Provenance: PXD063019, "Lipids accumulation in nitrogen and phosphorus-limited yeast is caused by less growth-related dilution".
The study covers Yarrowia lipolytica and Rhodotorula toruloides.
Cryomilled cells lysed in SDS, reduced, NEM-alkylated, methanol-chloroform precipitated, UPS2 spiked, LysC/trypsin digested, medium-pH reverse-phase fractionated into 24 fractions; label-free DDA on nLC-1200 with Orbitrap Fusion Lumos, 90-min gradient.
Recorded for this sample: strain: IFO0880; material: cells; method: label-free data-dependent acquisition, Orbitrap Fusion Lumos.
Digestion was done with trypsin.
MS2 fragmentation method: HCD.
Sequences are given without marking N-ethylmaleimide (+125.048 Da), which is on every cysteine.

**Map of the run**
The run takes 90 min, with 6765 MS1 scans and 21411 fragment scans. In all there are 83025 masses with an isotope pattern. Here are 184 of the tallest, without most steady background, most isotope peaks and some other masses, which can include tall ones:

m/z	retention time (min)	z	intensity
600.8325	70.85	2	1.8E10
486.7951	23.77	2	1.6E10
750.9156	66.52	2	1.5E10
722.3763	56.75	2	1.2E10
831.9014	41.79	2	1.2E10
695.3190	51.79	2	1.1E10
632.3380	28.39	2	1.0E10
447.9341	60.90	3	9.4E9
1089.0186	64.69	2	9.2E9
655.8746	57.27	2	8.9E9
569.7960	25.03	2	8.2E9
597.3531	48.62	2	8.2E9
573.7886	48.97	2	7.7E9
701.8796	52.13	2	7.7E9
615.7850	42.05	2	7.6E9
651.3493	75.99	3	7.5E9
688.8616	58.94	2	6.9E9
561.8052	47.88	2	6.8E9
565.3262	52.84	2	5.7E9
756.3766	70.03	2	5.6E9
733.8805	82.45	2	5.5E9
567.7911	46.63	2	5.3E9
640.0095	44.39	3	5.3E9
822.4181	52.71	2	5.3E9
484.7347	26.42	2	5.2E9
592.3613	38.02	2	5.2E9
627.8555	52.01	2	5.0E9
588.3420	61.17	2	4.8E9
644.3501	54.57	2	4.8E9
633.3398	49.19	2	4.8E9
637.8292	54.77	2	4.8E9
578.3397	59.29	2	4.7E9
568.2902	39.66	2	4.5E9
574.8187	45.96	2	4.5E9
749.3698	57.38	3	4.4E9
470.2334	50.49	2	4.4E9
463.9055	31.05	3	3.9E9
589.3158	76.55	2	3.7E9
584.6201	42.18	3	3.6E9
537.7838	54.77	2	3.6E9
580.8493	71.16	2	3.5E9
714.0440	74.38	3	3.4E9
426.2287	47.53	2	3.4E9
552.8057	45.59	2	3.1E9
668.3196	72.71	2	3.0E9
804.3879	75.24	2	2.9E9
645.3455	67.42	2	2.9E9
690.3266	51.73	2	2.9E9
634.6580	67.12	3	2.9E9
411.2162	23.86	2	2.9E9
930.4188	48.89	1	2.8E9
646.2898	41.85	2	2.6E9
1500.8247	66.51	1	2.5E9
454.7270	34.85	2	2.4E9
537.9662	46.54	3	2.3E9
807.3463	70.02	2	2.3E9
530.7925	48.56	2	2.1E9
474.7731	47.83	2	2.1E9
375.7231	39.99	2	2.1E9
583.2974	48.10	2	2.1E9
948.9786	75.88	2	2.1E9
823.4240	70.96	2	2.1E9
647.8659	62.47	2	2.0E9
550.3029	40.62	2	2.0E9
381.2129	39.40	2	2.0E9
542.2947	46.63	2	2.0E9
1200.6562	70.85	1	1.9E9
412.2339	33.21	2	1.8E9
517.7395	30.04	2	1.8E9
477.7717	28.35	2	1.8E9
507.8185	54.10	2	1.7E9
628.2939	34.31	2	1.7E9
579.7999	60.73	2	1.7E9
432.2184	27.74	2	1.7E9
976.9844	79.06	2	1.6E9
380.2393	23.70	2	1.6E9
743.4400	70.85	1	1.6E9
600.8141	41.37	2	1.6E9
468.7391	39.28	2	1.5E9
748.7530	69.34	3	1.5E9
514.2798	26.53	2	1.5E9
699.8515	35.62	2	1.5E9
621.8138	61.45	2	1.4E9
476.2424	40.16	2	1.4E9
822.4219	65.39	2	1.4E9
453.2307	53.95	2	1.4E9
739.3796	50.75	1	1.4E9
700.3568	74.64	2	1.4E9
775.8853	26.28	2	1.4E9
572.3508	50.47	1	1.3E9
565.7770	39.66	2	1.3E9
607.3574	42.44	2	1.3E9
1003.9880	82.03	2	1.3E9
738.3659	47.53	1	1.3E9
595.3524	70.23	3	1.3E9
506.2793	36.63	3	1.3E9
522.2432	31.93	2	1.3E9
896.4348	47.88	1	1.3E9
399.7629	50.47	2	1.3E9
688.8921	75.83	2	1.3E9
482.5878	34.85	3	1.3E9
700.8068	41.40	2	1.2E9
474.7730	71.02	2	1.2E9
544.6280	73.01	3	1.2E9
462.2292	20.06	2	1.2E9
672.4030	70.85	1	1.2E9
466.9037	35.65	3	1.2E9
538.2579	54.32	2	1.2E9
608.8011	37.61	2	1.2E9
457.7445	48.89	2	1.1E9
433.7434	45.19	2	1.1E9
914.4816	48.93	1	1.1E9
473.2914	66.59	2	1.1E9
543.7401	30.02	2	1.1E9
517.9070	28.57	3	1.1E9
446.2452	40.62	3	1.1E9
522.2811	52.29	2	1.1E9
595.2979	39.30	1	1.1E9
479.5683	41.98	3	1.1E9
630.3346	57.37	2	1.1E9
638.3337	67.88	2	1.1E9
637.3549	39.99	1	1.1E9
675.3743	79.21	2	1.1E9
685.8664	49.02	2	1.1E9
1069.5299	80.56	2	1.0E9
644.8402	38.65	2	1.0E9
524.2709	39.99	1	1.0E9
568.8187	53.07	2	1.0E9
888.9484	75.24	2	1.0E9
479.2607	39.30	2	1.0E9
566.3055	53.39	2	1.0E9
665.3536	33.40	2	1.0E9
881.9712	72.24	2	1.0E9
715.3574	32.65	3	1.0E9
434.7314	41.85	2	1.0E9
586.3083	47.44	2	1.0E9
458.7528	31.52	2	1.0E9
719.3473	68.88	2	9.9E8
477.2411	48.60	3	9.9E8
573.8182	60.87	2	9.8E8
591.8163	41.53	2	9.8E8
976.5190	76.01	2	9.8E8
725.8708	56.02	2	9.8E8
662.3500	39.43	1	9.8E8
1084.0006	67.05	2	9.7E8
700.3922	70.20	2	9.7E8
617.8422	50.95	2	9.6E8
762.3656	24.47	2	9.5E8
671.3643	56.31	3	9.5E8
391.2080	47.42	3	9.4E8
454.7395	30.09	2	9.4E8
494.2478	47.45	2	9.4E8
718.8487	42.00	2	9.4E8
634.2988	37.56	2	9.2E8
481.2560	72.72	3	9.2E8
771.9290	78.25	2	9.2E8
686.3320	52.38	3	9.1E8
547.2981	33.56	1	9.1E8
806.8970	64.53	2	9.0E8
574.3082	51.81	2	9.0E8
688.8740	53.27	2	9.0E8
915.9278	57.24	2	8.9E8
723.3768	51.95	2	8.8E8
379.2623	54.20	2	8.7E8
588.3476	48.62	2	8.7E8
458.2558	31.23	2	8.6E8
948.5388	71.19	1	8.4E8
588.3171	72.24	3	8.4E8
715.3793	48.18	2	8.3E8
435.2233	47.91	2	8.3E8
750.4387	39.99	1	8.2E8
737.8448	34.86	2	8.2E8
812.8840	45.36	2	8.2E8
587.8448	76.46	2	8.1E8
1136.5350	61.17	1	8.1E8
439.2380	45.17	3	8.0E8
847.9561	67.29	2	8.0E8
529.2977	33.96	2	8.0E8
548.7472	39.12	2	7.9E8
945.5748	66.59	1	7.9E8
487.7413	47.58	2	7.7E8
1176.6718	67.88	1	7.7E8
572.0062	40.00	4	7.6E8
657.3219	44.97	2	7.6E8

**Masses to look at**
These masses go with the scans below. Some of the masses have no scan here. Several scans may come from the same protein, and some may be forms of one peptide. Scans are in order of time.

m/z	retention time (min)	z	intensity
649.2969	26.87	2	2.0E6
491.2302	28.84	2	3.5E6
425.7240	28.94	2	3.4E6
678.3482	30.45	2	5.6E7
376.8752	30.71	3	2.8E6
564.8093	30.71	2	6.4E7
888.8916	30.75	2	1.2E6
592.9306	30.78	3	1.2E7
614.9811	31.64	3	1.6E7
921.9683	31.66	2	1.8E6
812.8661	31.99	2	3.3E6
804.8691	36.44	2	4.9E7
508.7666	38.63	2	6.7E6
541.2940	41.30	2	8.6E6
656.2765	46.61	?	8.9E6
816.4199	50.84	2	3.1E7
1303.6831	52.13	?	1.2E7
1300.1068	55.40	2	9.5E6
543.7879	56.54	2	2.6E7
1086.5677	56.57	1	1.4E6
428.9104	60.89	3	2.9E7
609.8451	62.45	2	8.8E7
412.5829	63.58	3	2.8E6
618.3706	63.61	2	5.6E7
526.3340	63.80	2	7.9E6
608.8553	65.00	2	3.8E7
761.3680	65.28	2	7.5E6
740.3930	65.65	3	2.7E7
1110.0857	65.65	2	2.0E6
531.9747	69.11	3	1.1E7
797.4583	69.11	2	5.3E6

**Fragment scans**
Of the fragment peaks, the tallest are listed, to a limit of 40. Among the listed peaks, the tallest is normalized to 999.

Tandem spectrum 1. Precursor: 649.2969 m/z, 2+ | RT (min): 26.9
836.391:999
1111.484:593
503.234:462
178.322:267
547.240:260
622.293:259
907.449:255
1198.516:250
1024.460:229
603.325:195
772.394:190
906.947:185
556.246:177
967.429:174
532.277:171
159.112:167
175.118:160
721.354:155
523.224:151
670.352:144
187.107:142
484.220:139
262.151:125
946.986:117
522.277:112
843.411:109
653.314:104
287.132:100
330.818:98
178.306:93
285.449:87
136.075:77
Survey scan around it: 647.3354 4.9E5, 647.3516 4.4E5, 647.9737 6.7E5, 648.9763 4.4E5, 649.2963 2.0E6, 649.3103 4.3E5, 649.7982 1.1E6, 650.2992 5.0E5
Candidate: VSSGMGEQM[Oxidation]LSR
ID confidence: 99%
Identified fragments: 159.11 a2; 175.12 y1; 187.11 b2; 262.15 y2; 484.22 y8(2+); 547.24 y10-18(2+); 556.25 y10(2+); 772.39 y7-64; 836.39 y7; 967.43 y8; 1024.46 y9; 1111.48 y10; 1198.52 y11

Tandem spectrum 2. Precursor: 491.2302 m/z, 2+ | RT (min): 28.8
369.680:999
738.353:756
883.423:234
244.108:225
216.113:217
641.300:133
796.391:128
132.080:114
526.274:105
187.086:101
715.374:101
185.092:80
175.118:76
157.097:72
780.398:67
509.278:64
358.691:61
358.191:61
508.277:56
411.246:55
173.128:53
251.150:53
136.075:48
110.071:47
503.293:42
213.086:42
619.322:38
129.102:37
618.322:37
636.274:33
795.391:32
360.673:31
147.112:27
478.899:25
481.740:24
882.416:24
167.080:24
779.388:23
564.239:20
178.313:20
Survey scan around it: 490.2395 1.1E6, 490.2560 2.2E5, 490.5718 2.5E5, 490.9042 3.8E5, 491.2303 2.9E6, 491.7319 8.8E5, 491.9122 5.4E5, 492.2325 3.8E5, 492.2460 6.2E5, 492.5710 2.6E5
Candidate: GWPDDVHR
ID confidence: 99%
Identified fragments: 110.07 imm. H; 175.12 y1; 185.09 internal-PD-28; 213.09 internal-PD; 216.11 a2; 244.11 b2; 360.67 y6-18(2+); 369.68 y6(2+); 411.25 y3; 526.27 y4; 564.24 internal-PDDVH; 641.30 y5; 738.35 y6

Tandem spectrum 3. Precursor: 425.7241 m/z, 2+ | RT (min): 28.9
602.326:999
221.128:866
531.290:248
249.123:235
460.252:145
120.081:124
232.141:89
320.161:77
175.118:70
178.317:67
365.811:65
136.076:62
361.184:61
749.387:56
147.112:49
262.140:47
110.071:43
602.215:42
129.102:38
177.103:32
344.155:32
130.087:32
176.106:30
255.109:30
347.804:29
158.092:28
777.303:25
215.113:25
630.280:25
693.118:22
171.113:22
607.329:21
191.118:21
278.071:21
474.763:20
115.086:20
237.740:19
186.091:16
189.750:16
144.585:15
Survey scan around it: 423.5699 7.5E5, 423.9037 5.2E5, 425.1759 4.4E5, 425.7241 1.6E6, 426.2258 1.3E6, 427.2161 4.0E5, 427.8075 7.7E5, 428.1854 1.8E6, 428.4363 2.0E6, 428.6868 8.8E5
Candidate: TFAAVEGR
ID confidence: 99%
Identified fragments: 120.08 imm. F; 158.09 y1-17; 171.11 internal-AV; 175.12 y1; 215.11 y2-17; 221.13 a2; 232.14 y2; 249.12 b2; 320.16 b3; 344.16 y3-17; 361.18 y3; 460.25 y4; 531.29 y5; 602.33 y6; 749.39 y7

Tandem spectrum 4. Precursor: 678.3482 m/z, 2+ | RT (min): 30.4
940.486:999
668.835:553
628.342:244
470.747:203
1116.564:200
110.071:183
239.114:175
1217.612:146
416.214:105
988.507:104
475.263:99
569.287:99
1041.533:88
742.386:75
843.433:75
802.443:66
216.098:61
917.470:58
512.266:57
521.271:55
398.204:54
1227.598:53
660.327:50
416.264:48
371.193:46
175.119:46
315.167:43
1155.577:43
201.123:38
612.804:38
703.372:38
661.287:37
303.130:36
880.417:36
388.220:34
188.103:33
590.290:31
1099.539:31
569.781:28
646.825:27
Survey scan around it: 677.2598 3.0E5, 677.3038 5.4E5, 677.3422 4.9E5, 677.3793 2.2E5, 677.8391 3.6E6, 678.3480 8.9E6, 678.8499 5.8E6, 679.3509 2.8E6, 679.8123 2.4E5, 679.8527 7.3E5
Candidate: LSNTPTNPDAAVR
ID confidence: 99%
Identified fragments: 175.12 y1; 188.10 internal-NT-28; 201.12 b2; 216.10 internal-NT; 303.13 internal-SNT; 315.17 b3; 388.22 a4; 398.20 b4-18; 416.21 b4; 416.26 y4; 470.75 y9(2+); 512.27 y10-18(2+); 521.27 y10(2+); 569.29 y11-18(2+); 569.78 y11-17(2+); 612.80 y12-18(2+); 628.34 y6; 742.39 y7; 843.43 y8; 940.49 y9; 1041.53 y10; 1155.58 y11

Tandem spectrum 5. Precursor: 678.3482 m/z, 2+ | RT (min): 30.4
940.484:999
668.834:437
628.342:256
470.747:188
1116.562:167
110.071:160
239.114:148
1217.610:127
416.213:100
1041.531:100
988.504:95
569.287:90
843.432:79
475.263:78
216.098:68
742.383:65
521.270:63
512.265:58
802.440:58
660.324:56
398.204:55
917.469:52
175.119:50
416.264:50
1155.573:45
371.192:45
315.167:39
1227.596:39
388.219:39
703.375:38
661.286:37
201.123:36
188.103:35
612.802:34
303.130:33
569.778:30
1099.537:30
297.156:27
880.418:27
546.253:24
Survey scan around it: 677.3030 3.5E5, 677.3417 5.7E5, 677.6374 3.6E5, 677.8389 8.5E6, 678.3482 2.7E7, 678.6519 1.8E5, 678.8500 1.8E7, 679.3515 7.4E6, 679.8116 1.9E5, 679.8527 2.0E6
The same precursor as scan 4 and at about the same time. Recurring here: scan 4's y6, y7, y8, y9, y9(2+), y10, y10(2+) and y11.
Candidate: LSNTPTNPDAAVR
ID confidence: 99%
Identified fragments: 175.12 y1; 188.10 internal-NT-28; 201.12 b2; 216.10 internal-NT; 297.16 b3-18; 303.13 internal-SNT; 315.17 b3; 388.22 a4; 398.20 b4-18; 416.21 b4; 416.26 y4; 470.75 y9(2+); 512.27 y10-18(2+); 521.27 y10(2+); 569.29 y11-18(2+); 569.78 y11-17(2+); 612.80 y12-18(2+); 628.34 y6; 742.38 y7; 843.43 y8; 940.48 y9; 1041.53 y10; 1155.57 y11

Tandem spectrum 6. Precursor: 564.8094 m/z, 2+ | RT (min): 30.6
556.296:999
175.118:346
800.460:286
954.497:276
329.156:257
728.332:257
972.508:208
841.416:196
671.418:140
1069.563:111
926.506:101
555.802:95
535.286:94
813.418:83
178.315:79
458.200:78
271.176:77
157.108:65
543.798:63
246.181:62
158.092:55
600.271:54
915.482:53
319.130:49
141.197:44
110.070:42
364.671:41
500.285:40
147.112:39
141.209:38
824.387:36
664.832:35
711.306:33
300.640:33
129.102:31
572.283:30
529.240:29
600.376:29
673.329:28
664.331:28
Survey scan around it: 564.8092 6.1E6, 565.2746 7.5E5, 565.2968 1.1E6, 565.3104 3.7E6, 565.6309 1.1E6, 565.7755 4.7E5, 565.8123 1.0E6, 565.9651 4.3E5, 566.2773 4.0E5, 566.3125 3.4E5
Candidate: RGDEAAQILR
ID confidence: 99%
Identified fragments: 157.11 y1-18; 158.09 y1-17; 175.12 y1; 271.18 y2-17; 300.64 b6(2+); 329.16 b3; 364.67 b7(2+); 458.20 b4; 529.24 b5; 555.80 p-18(2+); 556.30 p-17(2+); 600.27 b6; 600.38 y5; 671.42 y6; 711.31 b7-17; 728.33 b7; 800.46 y7; 813.42 a8; 824.39 b8-17; 841.42 b8; 915.48 y8; 926.51 a9; 954.50 b9; 972.51 y9

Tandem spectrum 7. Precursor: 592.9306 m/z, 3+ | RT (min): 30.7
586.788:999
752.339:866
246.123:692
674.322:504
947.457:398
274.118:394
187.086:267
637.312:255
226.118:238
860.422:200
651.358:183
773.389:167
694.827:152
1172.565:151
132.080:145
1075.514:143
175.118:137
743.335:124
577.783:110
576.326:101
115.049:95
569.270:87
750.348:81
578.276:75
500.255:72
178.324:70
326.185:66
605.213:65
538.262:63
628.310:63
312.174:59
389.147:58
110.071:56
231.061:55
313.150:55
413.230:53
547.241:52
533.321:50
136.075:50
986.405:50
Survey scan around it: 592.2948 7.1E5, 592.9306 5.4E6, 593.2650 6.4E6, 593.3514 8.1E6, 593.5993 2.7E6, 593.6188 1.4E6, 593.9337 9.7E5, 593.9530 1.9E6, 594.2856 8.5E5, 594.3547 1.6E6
Candidate: SWDDTPQSSVSSSTHR
ID confidence: 99%
Identified fragments: 110.07 imm. H; 175.12 y1; 226.12 internal-PQ; 231.06 internal-DD; 246.12 a2; 274.12 b2; 312.17 y2; 313.15 internal-PQS; 389.15 b3; 413.23 y3; 500.26 y4; 538.26 y10(2+); 569.27 y5-18; 577.78 y11-18(2+); 578.28 y11-17(2+); 586.79 y11(2+); 605.21 b5; 628.31 y12-18(2+); 637.31 y12(2+); 674.32 y6; 694.83 y13(2+); 743.34 y14-18(2+); 752.34 y14(2+); 773.39 y7; 860.42 y8; 947.46 y9; 1075.51 y10; 1172.57 y11

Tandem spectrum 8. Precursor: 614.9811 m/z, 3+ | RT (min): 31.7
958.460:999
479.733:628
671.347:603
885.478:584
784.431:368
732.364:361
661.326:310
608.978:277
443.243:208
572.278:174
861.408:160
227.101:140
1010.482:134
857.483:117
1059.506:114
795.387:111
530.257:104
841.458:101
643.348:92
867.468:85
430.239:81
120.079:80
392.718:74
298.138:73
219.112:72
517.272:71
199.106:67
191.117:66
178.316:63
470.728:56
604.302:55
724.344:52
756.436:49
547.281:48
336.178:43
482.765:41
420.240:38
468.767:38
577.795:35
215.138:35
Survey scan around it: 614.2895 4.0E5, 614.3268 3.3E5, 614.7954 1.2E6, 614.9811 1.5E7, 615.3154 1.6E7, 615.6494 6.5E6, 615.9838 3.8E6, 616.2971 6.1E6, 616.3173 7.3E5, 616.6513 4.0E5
Candidate: REGTGAVLTPEAGSSGPTR
ID confidence: 99%
Identified fragments: 199.11 internal-TP; 215.14 internal-LT; 227.10 internal-PE; 298.14 internal-PEA; 336.18 b7(2+); 392.72 b8(2+); 430.24 y4; 443.24 b9(2+); 470.73 y10-18(2+); 479.73 y10(2+); 482.77 b10-18(2+); 517.27 y5; 530.26 y11(2+); 547.28 b11-18(2+); 572.28 b6; 577.80 y12-18(2+); 604.30 y6; 608.98 p-18(3+); 643.35 a7; 661.33 y7; 671.35 b7; 732.36 y8; 756.44 a8; 784.43 b8; 857.48 a9; 861.41 y9; 867.47 b9-18; 885.48 b9; 958.46 y10; 1059.51 y11

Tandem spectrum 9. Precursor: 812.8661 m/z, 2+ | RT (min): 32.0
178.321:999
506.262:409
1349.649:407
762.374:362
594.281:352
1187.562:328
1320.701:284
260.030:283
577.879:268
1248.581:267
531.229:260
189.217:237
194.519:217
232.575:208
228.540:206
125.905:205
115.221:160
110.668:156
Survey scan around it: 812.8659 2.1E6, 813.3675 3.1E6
Candidate: M[Oxidation]QTSAQEAGAGAPFDK
ID confidence: 90%
Identified fragments: 506.26 y4; 762.37 y8; 1248.58 y13; 1349.65 y14

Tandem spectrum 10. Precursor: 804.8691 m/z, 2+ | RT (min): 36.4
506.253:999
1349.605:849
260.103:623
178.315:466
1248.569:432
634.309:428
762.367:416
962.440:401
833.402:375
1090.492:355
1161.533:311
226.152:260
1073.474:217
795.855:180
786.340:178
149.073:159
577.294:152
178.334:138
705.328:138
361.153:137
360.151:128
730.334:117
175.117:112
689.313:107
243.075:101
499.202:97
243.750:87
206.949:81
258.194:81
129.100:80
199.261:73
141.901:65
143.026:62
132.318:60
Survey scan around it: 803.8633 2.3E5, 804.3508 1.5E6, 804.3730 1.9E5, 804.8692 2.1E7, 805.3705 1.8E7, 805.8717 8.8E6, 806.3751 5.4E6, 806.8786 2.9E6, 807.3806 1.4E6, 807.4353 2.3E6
Relative to scan 9, the neutral mass is about 15.99 Da lighter. Shared peaks include scan 9's y4, y8 and y13.
Candidate: MQTSAQEAGAGAPFDK
ID confidence: 99%
Identified fragments: 129.10 y1-18; 243.08 b2-17; 260.10 b2; 360.15 internal-PFD; 361.15 b3; 506.25 y4; 577.29 y5; 634.31 y6; 730.33 y15-18(2+); 762.37 y8; 795.86 p-18(2+); 833.40 y9; 962.44 y10; 1073.47 y11-17; 1090.49 y11; 1161.53 y12; 1248.57 y13; 1349.61 y14

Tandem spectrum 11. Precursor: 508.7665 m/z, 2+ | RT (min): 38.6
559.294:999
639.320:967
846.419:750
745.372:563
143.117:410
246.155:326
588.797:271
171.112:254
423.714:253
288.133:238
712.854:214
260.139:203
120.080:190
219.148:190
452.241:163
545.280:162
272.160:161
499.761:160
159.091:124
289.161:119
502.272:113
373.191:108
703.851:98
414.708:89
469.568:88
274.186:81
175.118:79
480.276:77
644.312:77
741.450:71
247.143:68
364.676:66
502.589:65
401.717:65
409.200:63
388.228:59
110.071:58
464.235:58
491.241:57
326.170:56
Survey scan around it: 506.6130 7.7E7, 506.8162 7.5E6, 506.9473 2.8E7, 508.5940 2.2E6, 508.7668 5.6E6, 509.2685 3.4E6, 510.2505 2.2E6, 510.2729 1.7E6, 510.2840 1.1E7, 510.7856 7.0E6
Candidate: AVTWGNVGGR
ID confidence: 99%
Identified fragments: 143.12 a2; 159.09 imm. W; 171.11 b2; 175.12 y1; 260.14 internal-TW-28; 272.16 b3; 288.13 internal-TW; 289.16 y3; 364.68 y7-17(2+); 373.19 y7(2+); 388.23 y4; 414.71 y8-18(2+); 423.71 y8(2+); 499.76 p-18(2+); 502.27 y5; 559.29 y6; 745.37 y7; 846.42 y8

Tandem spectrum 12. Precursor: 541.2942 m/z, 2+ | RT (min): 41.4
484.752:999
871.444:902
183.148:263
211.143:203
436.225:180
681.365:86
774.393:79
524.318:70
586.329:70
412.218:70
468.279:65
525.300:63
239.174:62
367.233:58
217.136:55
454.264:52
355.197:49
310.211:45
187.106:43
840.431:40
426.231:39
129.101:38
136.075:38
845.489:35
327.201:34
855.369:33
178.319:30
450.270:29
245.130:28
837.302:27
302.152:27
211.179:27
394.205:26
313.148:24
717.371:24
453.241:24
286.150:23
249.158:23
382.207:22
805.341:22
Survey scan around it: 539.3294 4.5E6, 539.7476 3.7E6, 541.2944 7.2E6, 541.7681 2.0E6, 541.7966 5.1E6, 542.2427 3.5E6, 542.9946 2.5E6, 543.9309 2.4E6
Candidate: LPPGMGPASVR
ID confidence: 65%
Other contenders: IPPGMGPASVR (confidence 35%)
Identified fragments for the first candidate: 183.15 a2; 187.11 internal-SV; 211.14 b2; 313.15 internal-GPAS; 355.20 internal-PASV; 436.23 y9(2+); 484.75 y10(2+); 586.33 y6; 717.37 y7; 774.39 y8; 871.44 y9

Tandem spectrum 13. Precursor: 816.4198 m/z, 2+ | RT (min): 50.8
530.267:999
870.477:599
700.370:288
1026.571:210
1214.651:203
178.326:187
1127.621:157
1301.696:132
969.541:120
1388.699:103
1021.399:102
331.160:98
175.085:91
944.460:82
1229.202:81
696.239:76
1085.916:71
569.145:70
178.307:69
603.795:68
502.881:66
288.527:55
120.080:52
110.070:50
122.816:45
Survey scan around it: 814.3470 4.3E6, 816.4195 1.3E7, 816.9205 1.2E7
Candidate: GSVSSSTGVGLGIPGSNR
ID confidence: 99%
Identified fragments: 331.16 b4; 530.27 y5; 700.37 y7; 870.48 y9; 969.54 y10; 1026.57 y11; 1127.62 y12; 1214.65 y13; 1301.70 y14; 1388.70 y15

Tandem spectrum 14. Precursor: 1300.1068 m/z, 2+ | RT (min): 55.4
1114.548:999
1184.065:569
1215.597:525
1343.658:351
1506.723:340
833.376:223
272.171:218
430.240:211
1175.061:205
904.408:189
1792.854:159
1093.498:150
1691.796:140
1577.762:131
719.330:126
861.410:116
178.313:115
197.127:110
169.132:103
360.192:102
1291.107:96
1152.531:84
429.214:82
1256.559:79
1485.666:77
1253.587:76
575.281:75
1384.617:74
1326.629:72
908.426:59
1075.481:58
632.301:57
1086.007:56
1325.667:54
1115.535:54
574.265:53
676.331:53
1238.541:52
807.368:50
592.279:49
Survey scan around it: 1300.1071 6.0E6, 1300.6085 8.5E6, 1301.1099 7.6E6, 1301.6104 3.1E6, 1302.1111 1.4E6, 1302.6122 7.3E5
Candidate: TMPVYSQTNAYQTPLANSSDGTPR
ID confidence: 99%
Identified fragments: 169.13 internal-PV-28; 197.13 internal-PV; 272.17 y2; 360.19 internal-PVY; 429.21 b4; 430.24 y4; 574.27 b5-18; 575.28 internal-PVYSQ; 592.28 b5; 632.30 y6; 676.33 internal-PVYSQT; 719.33 y7; 807.37 b7; 833.38 y8; 904.41 y9; 908.43 b8; 1075.48 b10-18; 1086.01 y20(2+); 1093.50 b10; 1114.55 y11; 1175.06 y22-18(2+); 1184.07 y22(2+); 1215.60 y12; 1238.54 b11-18; 1256.56 b11; 1291.11 p-18(2+); 1326.63 y13-17; 1343.66 y13; 1384.62 b12; 1485.67 b13; 1506.72 y14; 1577.76 y15; 1691.80 y16; 1792.85 y17

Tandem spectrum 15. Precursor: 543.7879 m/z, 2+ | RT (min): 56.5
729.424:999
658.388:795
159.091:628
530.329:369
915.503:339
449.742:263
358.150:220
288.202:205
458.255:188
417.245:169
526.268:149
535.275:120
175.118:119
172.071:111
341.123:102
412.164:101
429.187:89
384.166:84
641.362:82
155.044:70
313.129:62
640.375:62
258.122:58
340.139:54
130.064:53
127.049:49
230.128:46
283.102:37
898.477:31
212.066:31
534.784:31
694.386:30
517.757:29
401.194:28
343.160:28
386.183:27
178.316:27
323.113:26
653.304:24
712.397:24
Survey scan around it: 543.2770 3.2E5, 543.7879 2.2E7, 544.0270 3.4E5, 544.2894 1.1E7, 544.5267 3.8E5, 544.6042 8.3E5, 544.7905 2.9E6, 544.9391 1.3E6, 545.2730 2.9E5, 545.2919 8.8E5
Candidate: GNWAQLEIR
ID confidence: 99%
Identified fragments: 155.04 b2-17; 159.09 imm. W; 172.07 b2; 175.12 y1; 230.13 internal-WA-28; 258.12 internal-WA; 288.20 y2; 340.14 b3-18; 341.12 b3-17; 358.15 b3; 386.18 internal-WAQ; 401.19 a4; 412.16 b4-17; 417.25 y3; 429.19 b4; 449.74 y7-17(2+); 458.26 y7(2+); 530.33 y4; 534.78 p-18(2+); 535.28 p-17(2+); 640.38 y5-18; 641.36 y5-17; 653.30 b6-17; 658.39 y5; 712.40 y6-17; 729.42 y6; 898.48 y7-17; 915.50 y7

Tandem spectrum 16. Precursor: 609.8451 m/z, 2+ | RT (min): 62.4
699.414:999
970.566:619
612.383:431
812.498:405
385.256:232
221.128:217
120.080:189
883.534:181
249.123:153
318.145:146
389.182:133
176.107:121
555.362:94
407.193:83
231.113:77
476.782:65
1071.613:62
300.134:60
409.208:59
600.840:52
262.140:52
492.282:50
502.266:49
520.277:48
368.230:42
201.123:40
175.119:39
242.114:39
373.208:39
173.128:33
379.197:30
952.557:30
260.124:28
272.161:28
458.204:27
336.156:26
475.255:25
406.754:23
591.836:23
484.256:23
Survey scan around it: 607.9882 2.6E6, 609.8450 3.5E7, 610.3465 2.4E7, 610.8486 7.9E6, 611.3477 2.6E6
Candidate: FTSALSGGIPLR
ID confidence: 99%
Identified fragments: 120.08 imm. F; 173.13 internal-LS-28; 175.12 y1; 201.12 internal-LS; 221.13 a2; 231.11 b2-18; 242.11 internal-TSA-18; 249.12 b2; 260.12 internal-TSA; 272.16 internal-SAL; 318.15 b3-18; 336.16 b3; 368.23 y3-17; 373.21 internal-TSAL; 379.20 a4; 385.26 y3; 389.18 b4-18; 406.75 y8(2+); 407.19 b4; 476.78 y10-18(2+); 492.28 a5; 502.27 b5-18; 520.28 b5; 555.36 y5; 600.84 p-18(2+); 612.38 y6; 699.41 y7; 812.50 y8; 883.53 y9; 952.56 y10-18; 970.57 y10; 1071.61 y11

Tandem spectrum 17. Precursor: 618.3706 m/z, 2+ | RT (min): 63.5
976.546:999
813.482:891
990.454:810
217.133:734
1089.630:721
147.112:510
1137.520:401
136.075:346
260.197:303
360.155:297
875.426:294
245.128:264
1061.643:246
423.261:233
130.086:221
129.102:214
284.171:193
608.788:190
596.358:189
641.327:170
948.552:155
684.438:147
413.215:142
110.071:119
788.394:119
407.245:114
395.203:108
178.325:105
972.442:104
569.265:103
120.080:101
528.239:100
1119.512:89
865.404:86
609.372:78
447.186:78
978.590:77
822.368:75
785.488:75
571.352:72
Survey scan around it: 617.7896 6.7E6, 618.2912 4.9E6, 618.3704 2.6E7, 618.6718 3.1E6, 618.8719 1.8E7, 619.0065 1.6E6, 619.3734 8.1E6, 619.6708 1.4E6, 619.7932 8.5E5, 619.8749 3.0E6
Candidate: TRVTLLEYLK
ID confidence: 99%
Identified fragments: 129.10 y1-18; 130.09 y1-17; 136.08 imm. Y; 147.11 y1; 260.20 y2; 407.25 b7(2+); 423.26 y3; 571.35 b5; 609.37 p-18(2+); 684.44 b6; 785.49 a7; 813.48 b7; 948.55 a8; 976.55 b8; 978.59 y8; 1089.63 b9

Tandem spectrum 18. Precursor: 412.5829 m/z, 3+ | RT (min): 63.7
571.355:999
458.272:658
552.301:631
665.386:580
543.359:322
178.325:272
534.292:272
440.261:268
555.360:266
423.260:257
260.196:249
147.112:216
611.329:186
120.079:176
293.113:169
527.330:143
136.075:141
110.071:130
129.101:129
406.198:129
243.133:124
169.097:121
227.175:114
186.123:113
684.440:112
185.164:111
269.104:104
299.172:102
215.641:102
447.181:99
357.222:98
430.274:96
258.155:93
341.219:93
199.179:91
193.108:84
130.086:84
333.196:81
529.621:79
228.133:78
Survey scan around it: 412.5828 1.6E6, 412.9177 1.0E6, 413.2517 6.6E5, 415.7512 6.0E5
Same neutral mass as scan 17, at another charge and at about the same time. The peaks in common include scan 17's b5, b6, y1, y2 and y3.
Candidate: TRVTLLEYLK
ID confidence: 99%
Identified fragments: 129.10 y1-18; 130.09 y1-17; 136.08 imm. Y; 147.11 y1; 199.18 internal-LL-28; 227.18 internal-LL; 243.13 internal-LE; 258.16 b2; 260.20 y2; 293.11 internal-EY; 333.20 y5(2+); 357.22 b3; 406.20 internal-LEY; 423.26 y3; 430.27 a4; 440.26 y7(2+); 458.27 b4; 534.29 y4-18; 543.36 a5; 552.30 y4; 571.36 b5; 665.39 y5; 684.44 b6

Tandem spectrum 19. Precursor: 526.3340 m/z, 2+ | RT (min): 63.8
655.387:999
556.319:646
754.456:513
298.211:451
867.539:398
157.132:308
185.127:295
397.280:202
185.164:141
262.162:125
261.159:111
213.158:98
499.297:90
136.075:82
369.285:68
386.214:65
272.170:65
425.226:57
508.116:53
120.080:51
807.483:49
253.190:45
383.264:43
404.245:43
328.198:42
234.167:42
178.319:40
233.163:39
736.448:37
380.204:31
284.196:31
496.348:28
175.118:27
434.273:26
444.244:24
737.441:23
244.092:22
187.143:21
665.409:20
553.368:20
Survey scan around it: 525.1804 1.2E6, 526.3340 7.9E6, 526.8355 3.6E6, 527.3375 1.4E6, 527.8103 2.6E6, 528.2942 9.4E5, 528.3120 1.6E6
Candidate: AILVVGLNPR
ID confidence: 99%
Identified fragments: 157.13 a2; 175.12 y1; 185.13 b2; 185.16 internal-LV-28; 213.16 internal-LV; 272.17 y2; 298.21 b3; 328.20 y6(2+); 369.29 a4; 386.21 y3; 397.28 b4; 434.27 y8(2+); 496.35 b5; 499.30 y4; 553.37 b6; 556.32 y5; 655.39 y6; 754.46 y7; 867.54 y8

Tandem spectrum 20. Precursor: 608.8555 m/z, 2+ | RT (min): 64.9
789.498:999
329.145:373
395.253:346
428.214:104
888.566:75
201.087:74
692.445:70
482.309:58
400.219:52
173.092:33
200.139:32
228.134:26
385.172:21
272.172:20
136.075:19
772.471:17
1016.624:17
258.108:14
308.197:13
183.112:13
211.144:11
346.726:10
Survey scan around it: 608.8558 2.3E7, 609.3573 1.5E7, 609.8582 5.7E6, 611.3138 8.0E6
Candidate: AEQVPPLPLPR
ID confidence: 99%
Identified fragments: 173.09 a2; 200.14 internal-QV-28; 201.09 b2; 211.14 internal-PL; 228.13 internal-QV; 258.11 internal-EQ; 272.17 y2; 308.20 internal-PPL; 329.15 b3; 346.73 y6(2+); 395.25 y7(2+); 400.22 a4; 428.21 b4; 482.31 y4; 692.45 y6; 772.47 y7-17; 789.50 y7; 888.57 y8; 1016.62 y9

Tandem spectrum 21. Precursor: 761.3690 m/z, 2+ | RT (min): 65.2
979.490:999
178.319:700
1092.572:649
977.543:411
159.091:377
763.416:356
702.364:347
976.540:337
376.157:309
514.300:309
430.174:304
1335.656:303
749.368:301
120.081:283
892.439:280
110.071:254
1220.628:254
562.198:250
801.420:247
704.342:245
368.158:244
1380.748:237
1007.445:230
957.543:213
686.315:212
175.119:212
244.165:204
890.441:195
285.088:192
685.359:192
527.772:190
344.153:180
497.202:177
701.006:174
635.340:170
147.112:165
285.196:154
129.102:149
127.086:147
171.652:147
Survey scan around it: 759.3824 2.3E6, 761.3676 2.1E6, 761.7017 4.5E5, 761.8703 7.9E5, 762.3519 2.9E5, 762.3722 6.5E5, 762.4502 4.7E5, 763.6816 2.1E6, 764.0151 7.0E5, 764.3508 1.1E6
Candidate: WDQLSEQFALER
ID confidence: 99%
Identified fragments: 120.08 imm. F; 159.09 imm. W; 175.12 y1; 430.17 b3; 635.34 y5; 763.42 y6; 892.44 y7; 979.49 y8; 1092.57 y9; 1220.63 y10; 1335.66 y11

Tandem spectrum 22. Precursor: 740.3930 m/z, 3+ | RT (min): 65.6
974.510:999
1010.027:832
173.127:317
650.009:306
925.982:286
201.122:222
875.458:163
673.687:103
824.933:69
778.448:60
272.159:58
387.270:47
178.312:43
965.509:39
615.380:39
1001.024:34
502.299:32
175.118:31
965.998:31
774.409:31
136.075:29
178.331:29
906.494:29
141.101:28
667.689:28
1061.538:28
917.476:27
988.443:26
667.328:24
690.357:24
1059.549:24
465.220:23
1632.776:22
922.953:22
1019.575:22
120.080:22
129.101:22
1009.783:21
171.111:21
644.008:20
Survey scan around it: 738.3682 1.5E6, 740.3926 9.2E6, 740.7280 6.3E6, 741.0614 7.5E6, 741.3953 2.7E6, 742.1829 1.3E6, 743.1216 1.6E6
Candidate: TVAPTTTNREELQYLDLVR
ID confidence: 99%
Identified fragments: 136.08 imm. Y; 171.11 internal-VA; 173.13 a2; 175.12 y1; 201.12 b2; 272.16 b3; 387.27 y3; 502.30 y4; 615.38 y5; 650.01 y16(3+); 673.69 y17(3+); 774.41 y12(2+); 778.45 y6; 824.93 y13(2+); 875.46 y14(2+); 906.49 y7; 917.48 y15-17(2+); 925.98 y15(2+); 965.51 y16-18(2+); 966.00 y16-17(2+); 974.51 y16(2+); 1001.02 y17-18(2+); 1010.03 y17(2+); 1019.58 y8; 1059.55 y18(2+)

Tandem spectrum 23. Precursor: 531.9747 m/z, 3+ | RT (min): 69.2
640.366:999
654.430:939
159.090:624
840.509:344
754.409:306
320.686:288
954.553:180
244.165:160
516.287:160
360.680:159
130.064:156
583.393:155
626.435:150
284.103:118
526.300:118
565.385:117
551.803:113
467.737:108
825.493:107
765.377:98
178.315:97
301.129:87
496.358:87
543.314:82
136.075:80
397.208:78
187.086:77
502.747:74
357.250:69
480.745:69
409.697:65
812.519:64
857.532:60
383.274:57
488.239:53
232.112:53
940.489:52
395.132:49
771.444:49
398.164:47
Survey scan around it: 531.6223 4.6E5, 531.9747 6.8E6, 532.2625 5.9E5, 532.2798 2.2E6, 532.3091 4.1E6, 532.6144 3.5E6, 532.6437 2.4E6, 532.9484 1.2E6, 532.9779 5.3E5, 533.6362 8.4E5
Candidate: RIILSAWNPADLPK
ID confidence: 99%
Identified fragments: 159.09 imm. W; 244.17 y2; 301.13 internal-WN; 320.69 y6(2+); 357.25 y3; 383.27 b3; 397.21 internal-PADL; 398.16 internal-NPAD; 496.36 b4; 543.31 y5; 565.39 b5-18; 583.39 b5; 626.44 a6; 640.37 y6; 654.43 b6; 754.41 y7; 812.52 a7; 840.51 b7; 940.49 y8; 954.55 b8

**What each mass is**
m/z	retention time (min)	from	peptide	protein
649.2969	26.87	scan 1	VSSGMGEQM[Oxidation]LSR	1,3-beta-glucan synthase (A0A2T0A5D3)
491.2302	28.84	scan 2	GWPDDVHR	CnHHK4 protein (A0A2S9ZWT2)
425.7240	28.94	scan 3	TFAAVEGR	Pre-rRNA-processing protein IPI3 (A0A2S9ZZI1)
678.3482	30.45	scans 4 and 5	LSNTPTNPDAAVR	Leucine carboxyl methyltransferase 1 (A0A2T0A8V0)
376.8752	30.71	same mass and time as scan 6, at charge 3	RGDEAAQILR	CnHHK4 protein (A0A2S9ZWT2)
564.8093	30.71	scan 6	RGDEAAQILR	CnHHK4 protein (A0A2S9ZWT2)
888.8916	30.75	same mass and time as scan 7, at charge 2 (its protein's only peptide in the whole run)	SWDDTPQSSVSSSTHR	CBF1-interacting co-repressor CIR N-terminal domain-containing protein (A0A0K3CLS5) (rests on one peptide)
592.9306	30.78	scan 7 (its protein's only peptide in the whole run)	SWDDTPQSSVSSSTHR	CBF1-interacting co-repressor CIR N-terminal domain-containing protein (A0A0K3CLS5) (rests on one peptide)
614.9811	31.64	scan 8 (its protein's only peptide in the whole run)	REGTGAVLTPEAGSSGPTR	BY PROTMAP: gi|472583735|gb|EMS21359.1| ARID/BRIGHT DNA-binding domain containing protein [Rhodosporidium toruloides NP11] gi|647403768|emb|CDR49834.1| RHTO0S39e00232g1_1 [Rhodosporidium toruloides] (A0A0K3CC71) (rests on one peptide)
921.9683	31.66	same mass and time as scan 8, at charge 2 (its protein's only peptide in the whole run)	REGTGAVLTPEAGSSGPTR	BY PROTMAP: gi|472583735|gb|EMS21359.1| ARID/BRIGHT DNA-binding domain containing protein [Rhodosporidium toruloides NP11] gi|647403768|emb|CDR49834.1| RHTO0S39e00232g1_1 [Rhodosporidium toruloides] (A0A0K3CC71) (rests on one peptide)
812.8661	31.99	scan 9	M[Oxidation]QTSAQEAGAGAPFDK	CnHHK4 protein (A0A2S9ZWT2)
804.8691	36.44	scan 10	MQTSAQEAGAGAPFDK	CnHHK4 protein (A0A2S9ZWT2)
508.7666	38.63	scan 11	AVTWGNVGGR	Leucine carboxyl methyltransferase 1 (A0A2T0A8V0)
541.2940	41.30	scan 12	LPPGMGPASVR (I or L uncertain)	18S rRNA factor 2 (A0A0K3CDZ2)
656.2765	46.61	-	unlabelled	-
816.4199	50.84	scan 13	GSVSSSTGVGLGIPGSNR	CnHHK4 protein (A0A2S9ZWT2)
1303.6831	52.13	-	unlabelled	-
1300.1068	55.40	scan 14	TMPVYSQTNAYQTPLANSSDGTPR	CnHHK4 protein (A0A2S9ZWT2)
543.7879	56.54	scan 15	GNWAQLEIR	CnHHK4 protein (A0A2S9ZWT2)
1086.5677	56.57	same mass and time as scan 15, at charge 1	GNWAQLEIR	CnHHK4 protein (A0A2S9ZWT2)
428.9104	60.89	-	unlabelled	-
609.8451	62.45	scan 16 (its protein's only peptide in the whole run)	FTSALSGGIPLR	Protein transport protein SFT2 (A0A2S9ZYZ5) (rests on one peptide)
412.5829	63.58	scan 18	TRVTLLEYLK	1,3-beta-glucan synthase (A0A2T0A5D3)
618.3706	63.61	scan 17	TRVTLLEYLK	1,3-beta-glucan synthase (A0A2T0A5D3)
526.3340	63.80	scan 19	AILVVGLNPR	CnHHK4 protein (A0A2S9ZWT2)
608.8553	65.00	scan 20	AEQVPPLPLPR	CnHHK4 protein (A0A2S9ZWT2)
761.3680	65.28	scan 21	WDQLSEQFALER	18S rRNA factor 2 (A0A0K3CDZ2)
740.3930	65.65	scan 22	TVAPTTTNREELQYLDLVR	thymidylate synthase (A0A0K3CQB4)
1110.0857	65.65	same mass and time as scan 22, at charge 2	TVAPTTTNREELQYLDLVR	thymidylate synthase (A0A0K3CQB4)
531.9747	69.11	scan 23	RIILSAWNPADLPK	thymidylate synthase (A0A0K3CQB4)
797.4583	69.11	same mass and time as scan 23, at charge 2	RIILSAWNPADLPK	thymidylate synthase (A0A0K3CQB4)

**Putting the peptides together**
- Scans 1, 17 and 18: 2 peptides of 1,3-beta-glucan synthase (AAT19DRAFT_15984, A0A2T0A5D3). These scans cover residues 818-827 and 1201-1212 of its 1763 residues.
- Scans 2, 6, 9, 10, 13, 14, 15, 19 and 20: 8 peptides of CnHHK4 protein (AAT19DRAFT_11443, A0A2S9ZWT2). These scans cover residues 319-334, 487-528, 656-666, 1393-1400, 1416-1425, 2018-2026 and 2471-2480 of its 2546 residues.
- Scans 4, 5 and 11: 2 peptides of Leucine carboxyl methyltransferase 1 (AAT19DRAFT_14800, A0A2T0A8V0). These scans cover residues 7-19 and 339-348 of its 357 residues.
- Scans 12 and 21: 2 peptides of 18S rRNA factor 2 (FGENESH: predicted gene_5.554, A0A0K3CDZ2). These scans cover residues 130-140 and 222-233 of its 326 residues.
- Scans 22 and 23: 2 peptides of thymidylate synthase (FGENESH: predicted gene_14.81, A0A0K3CQB4). These scans cover residues 2-20 and 171-184 of its 324 residues.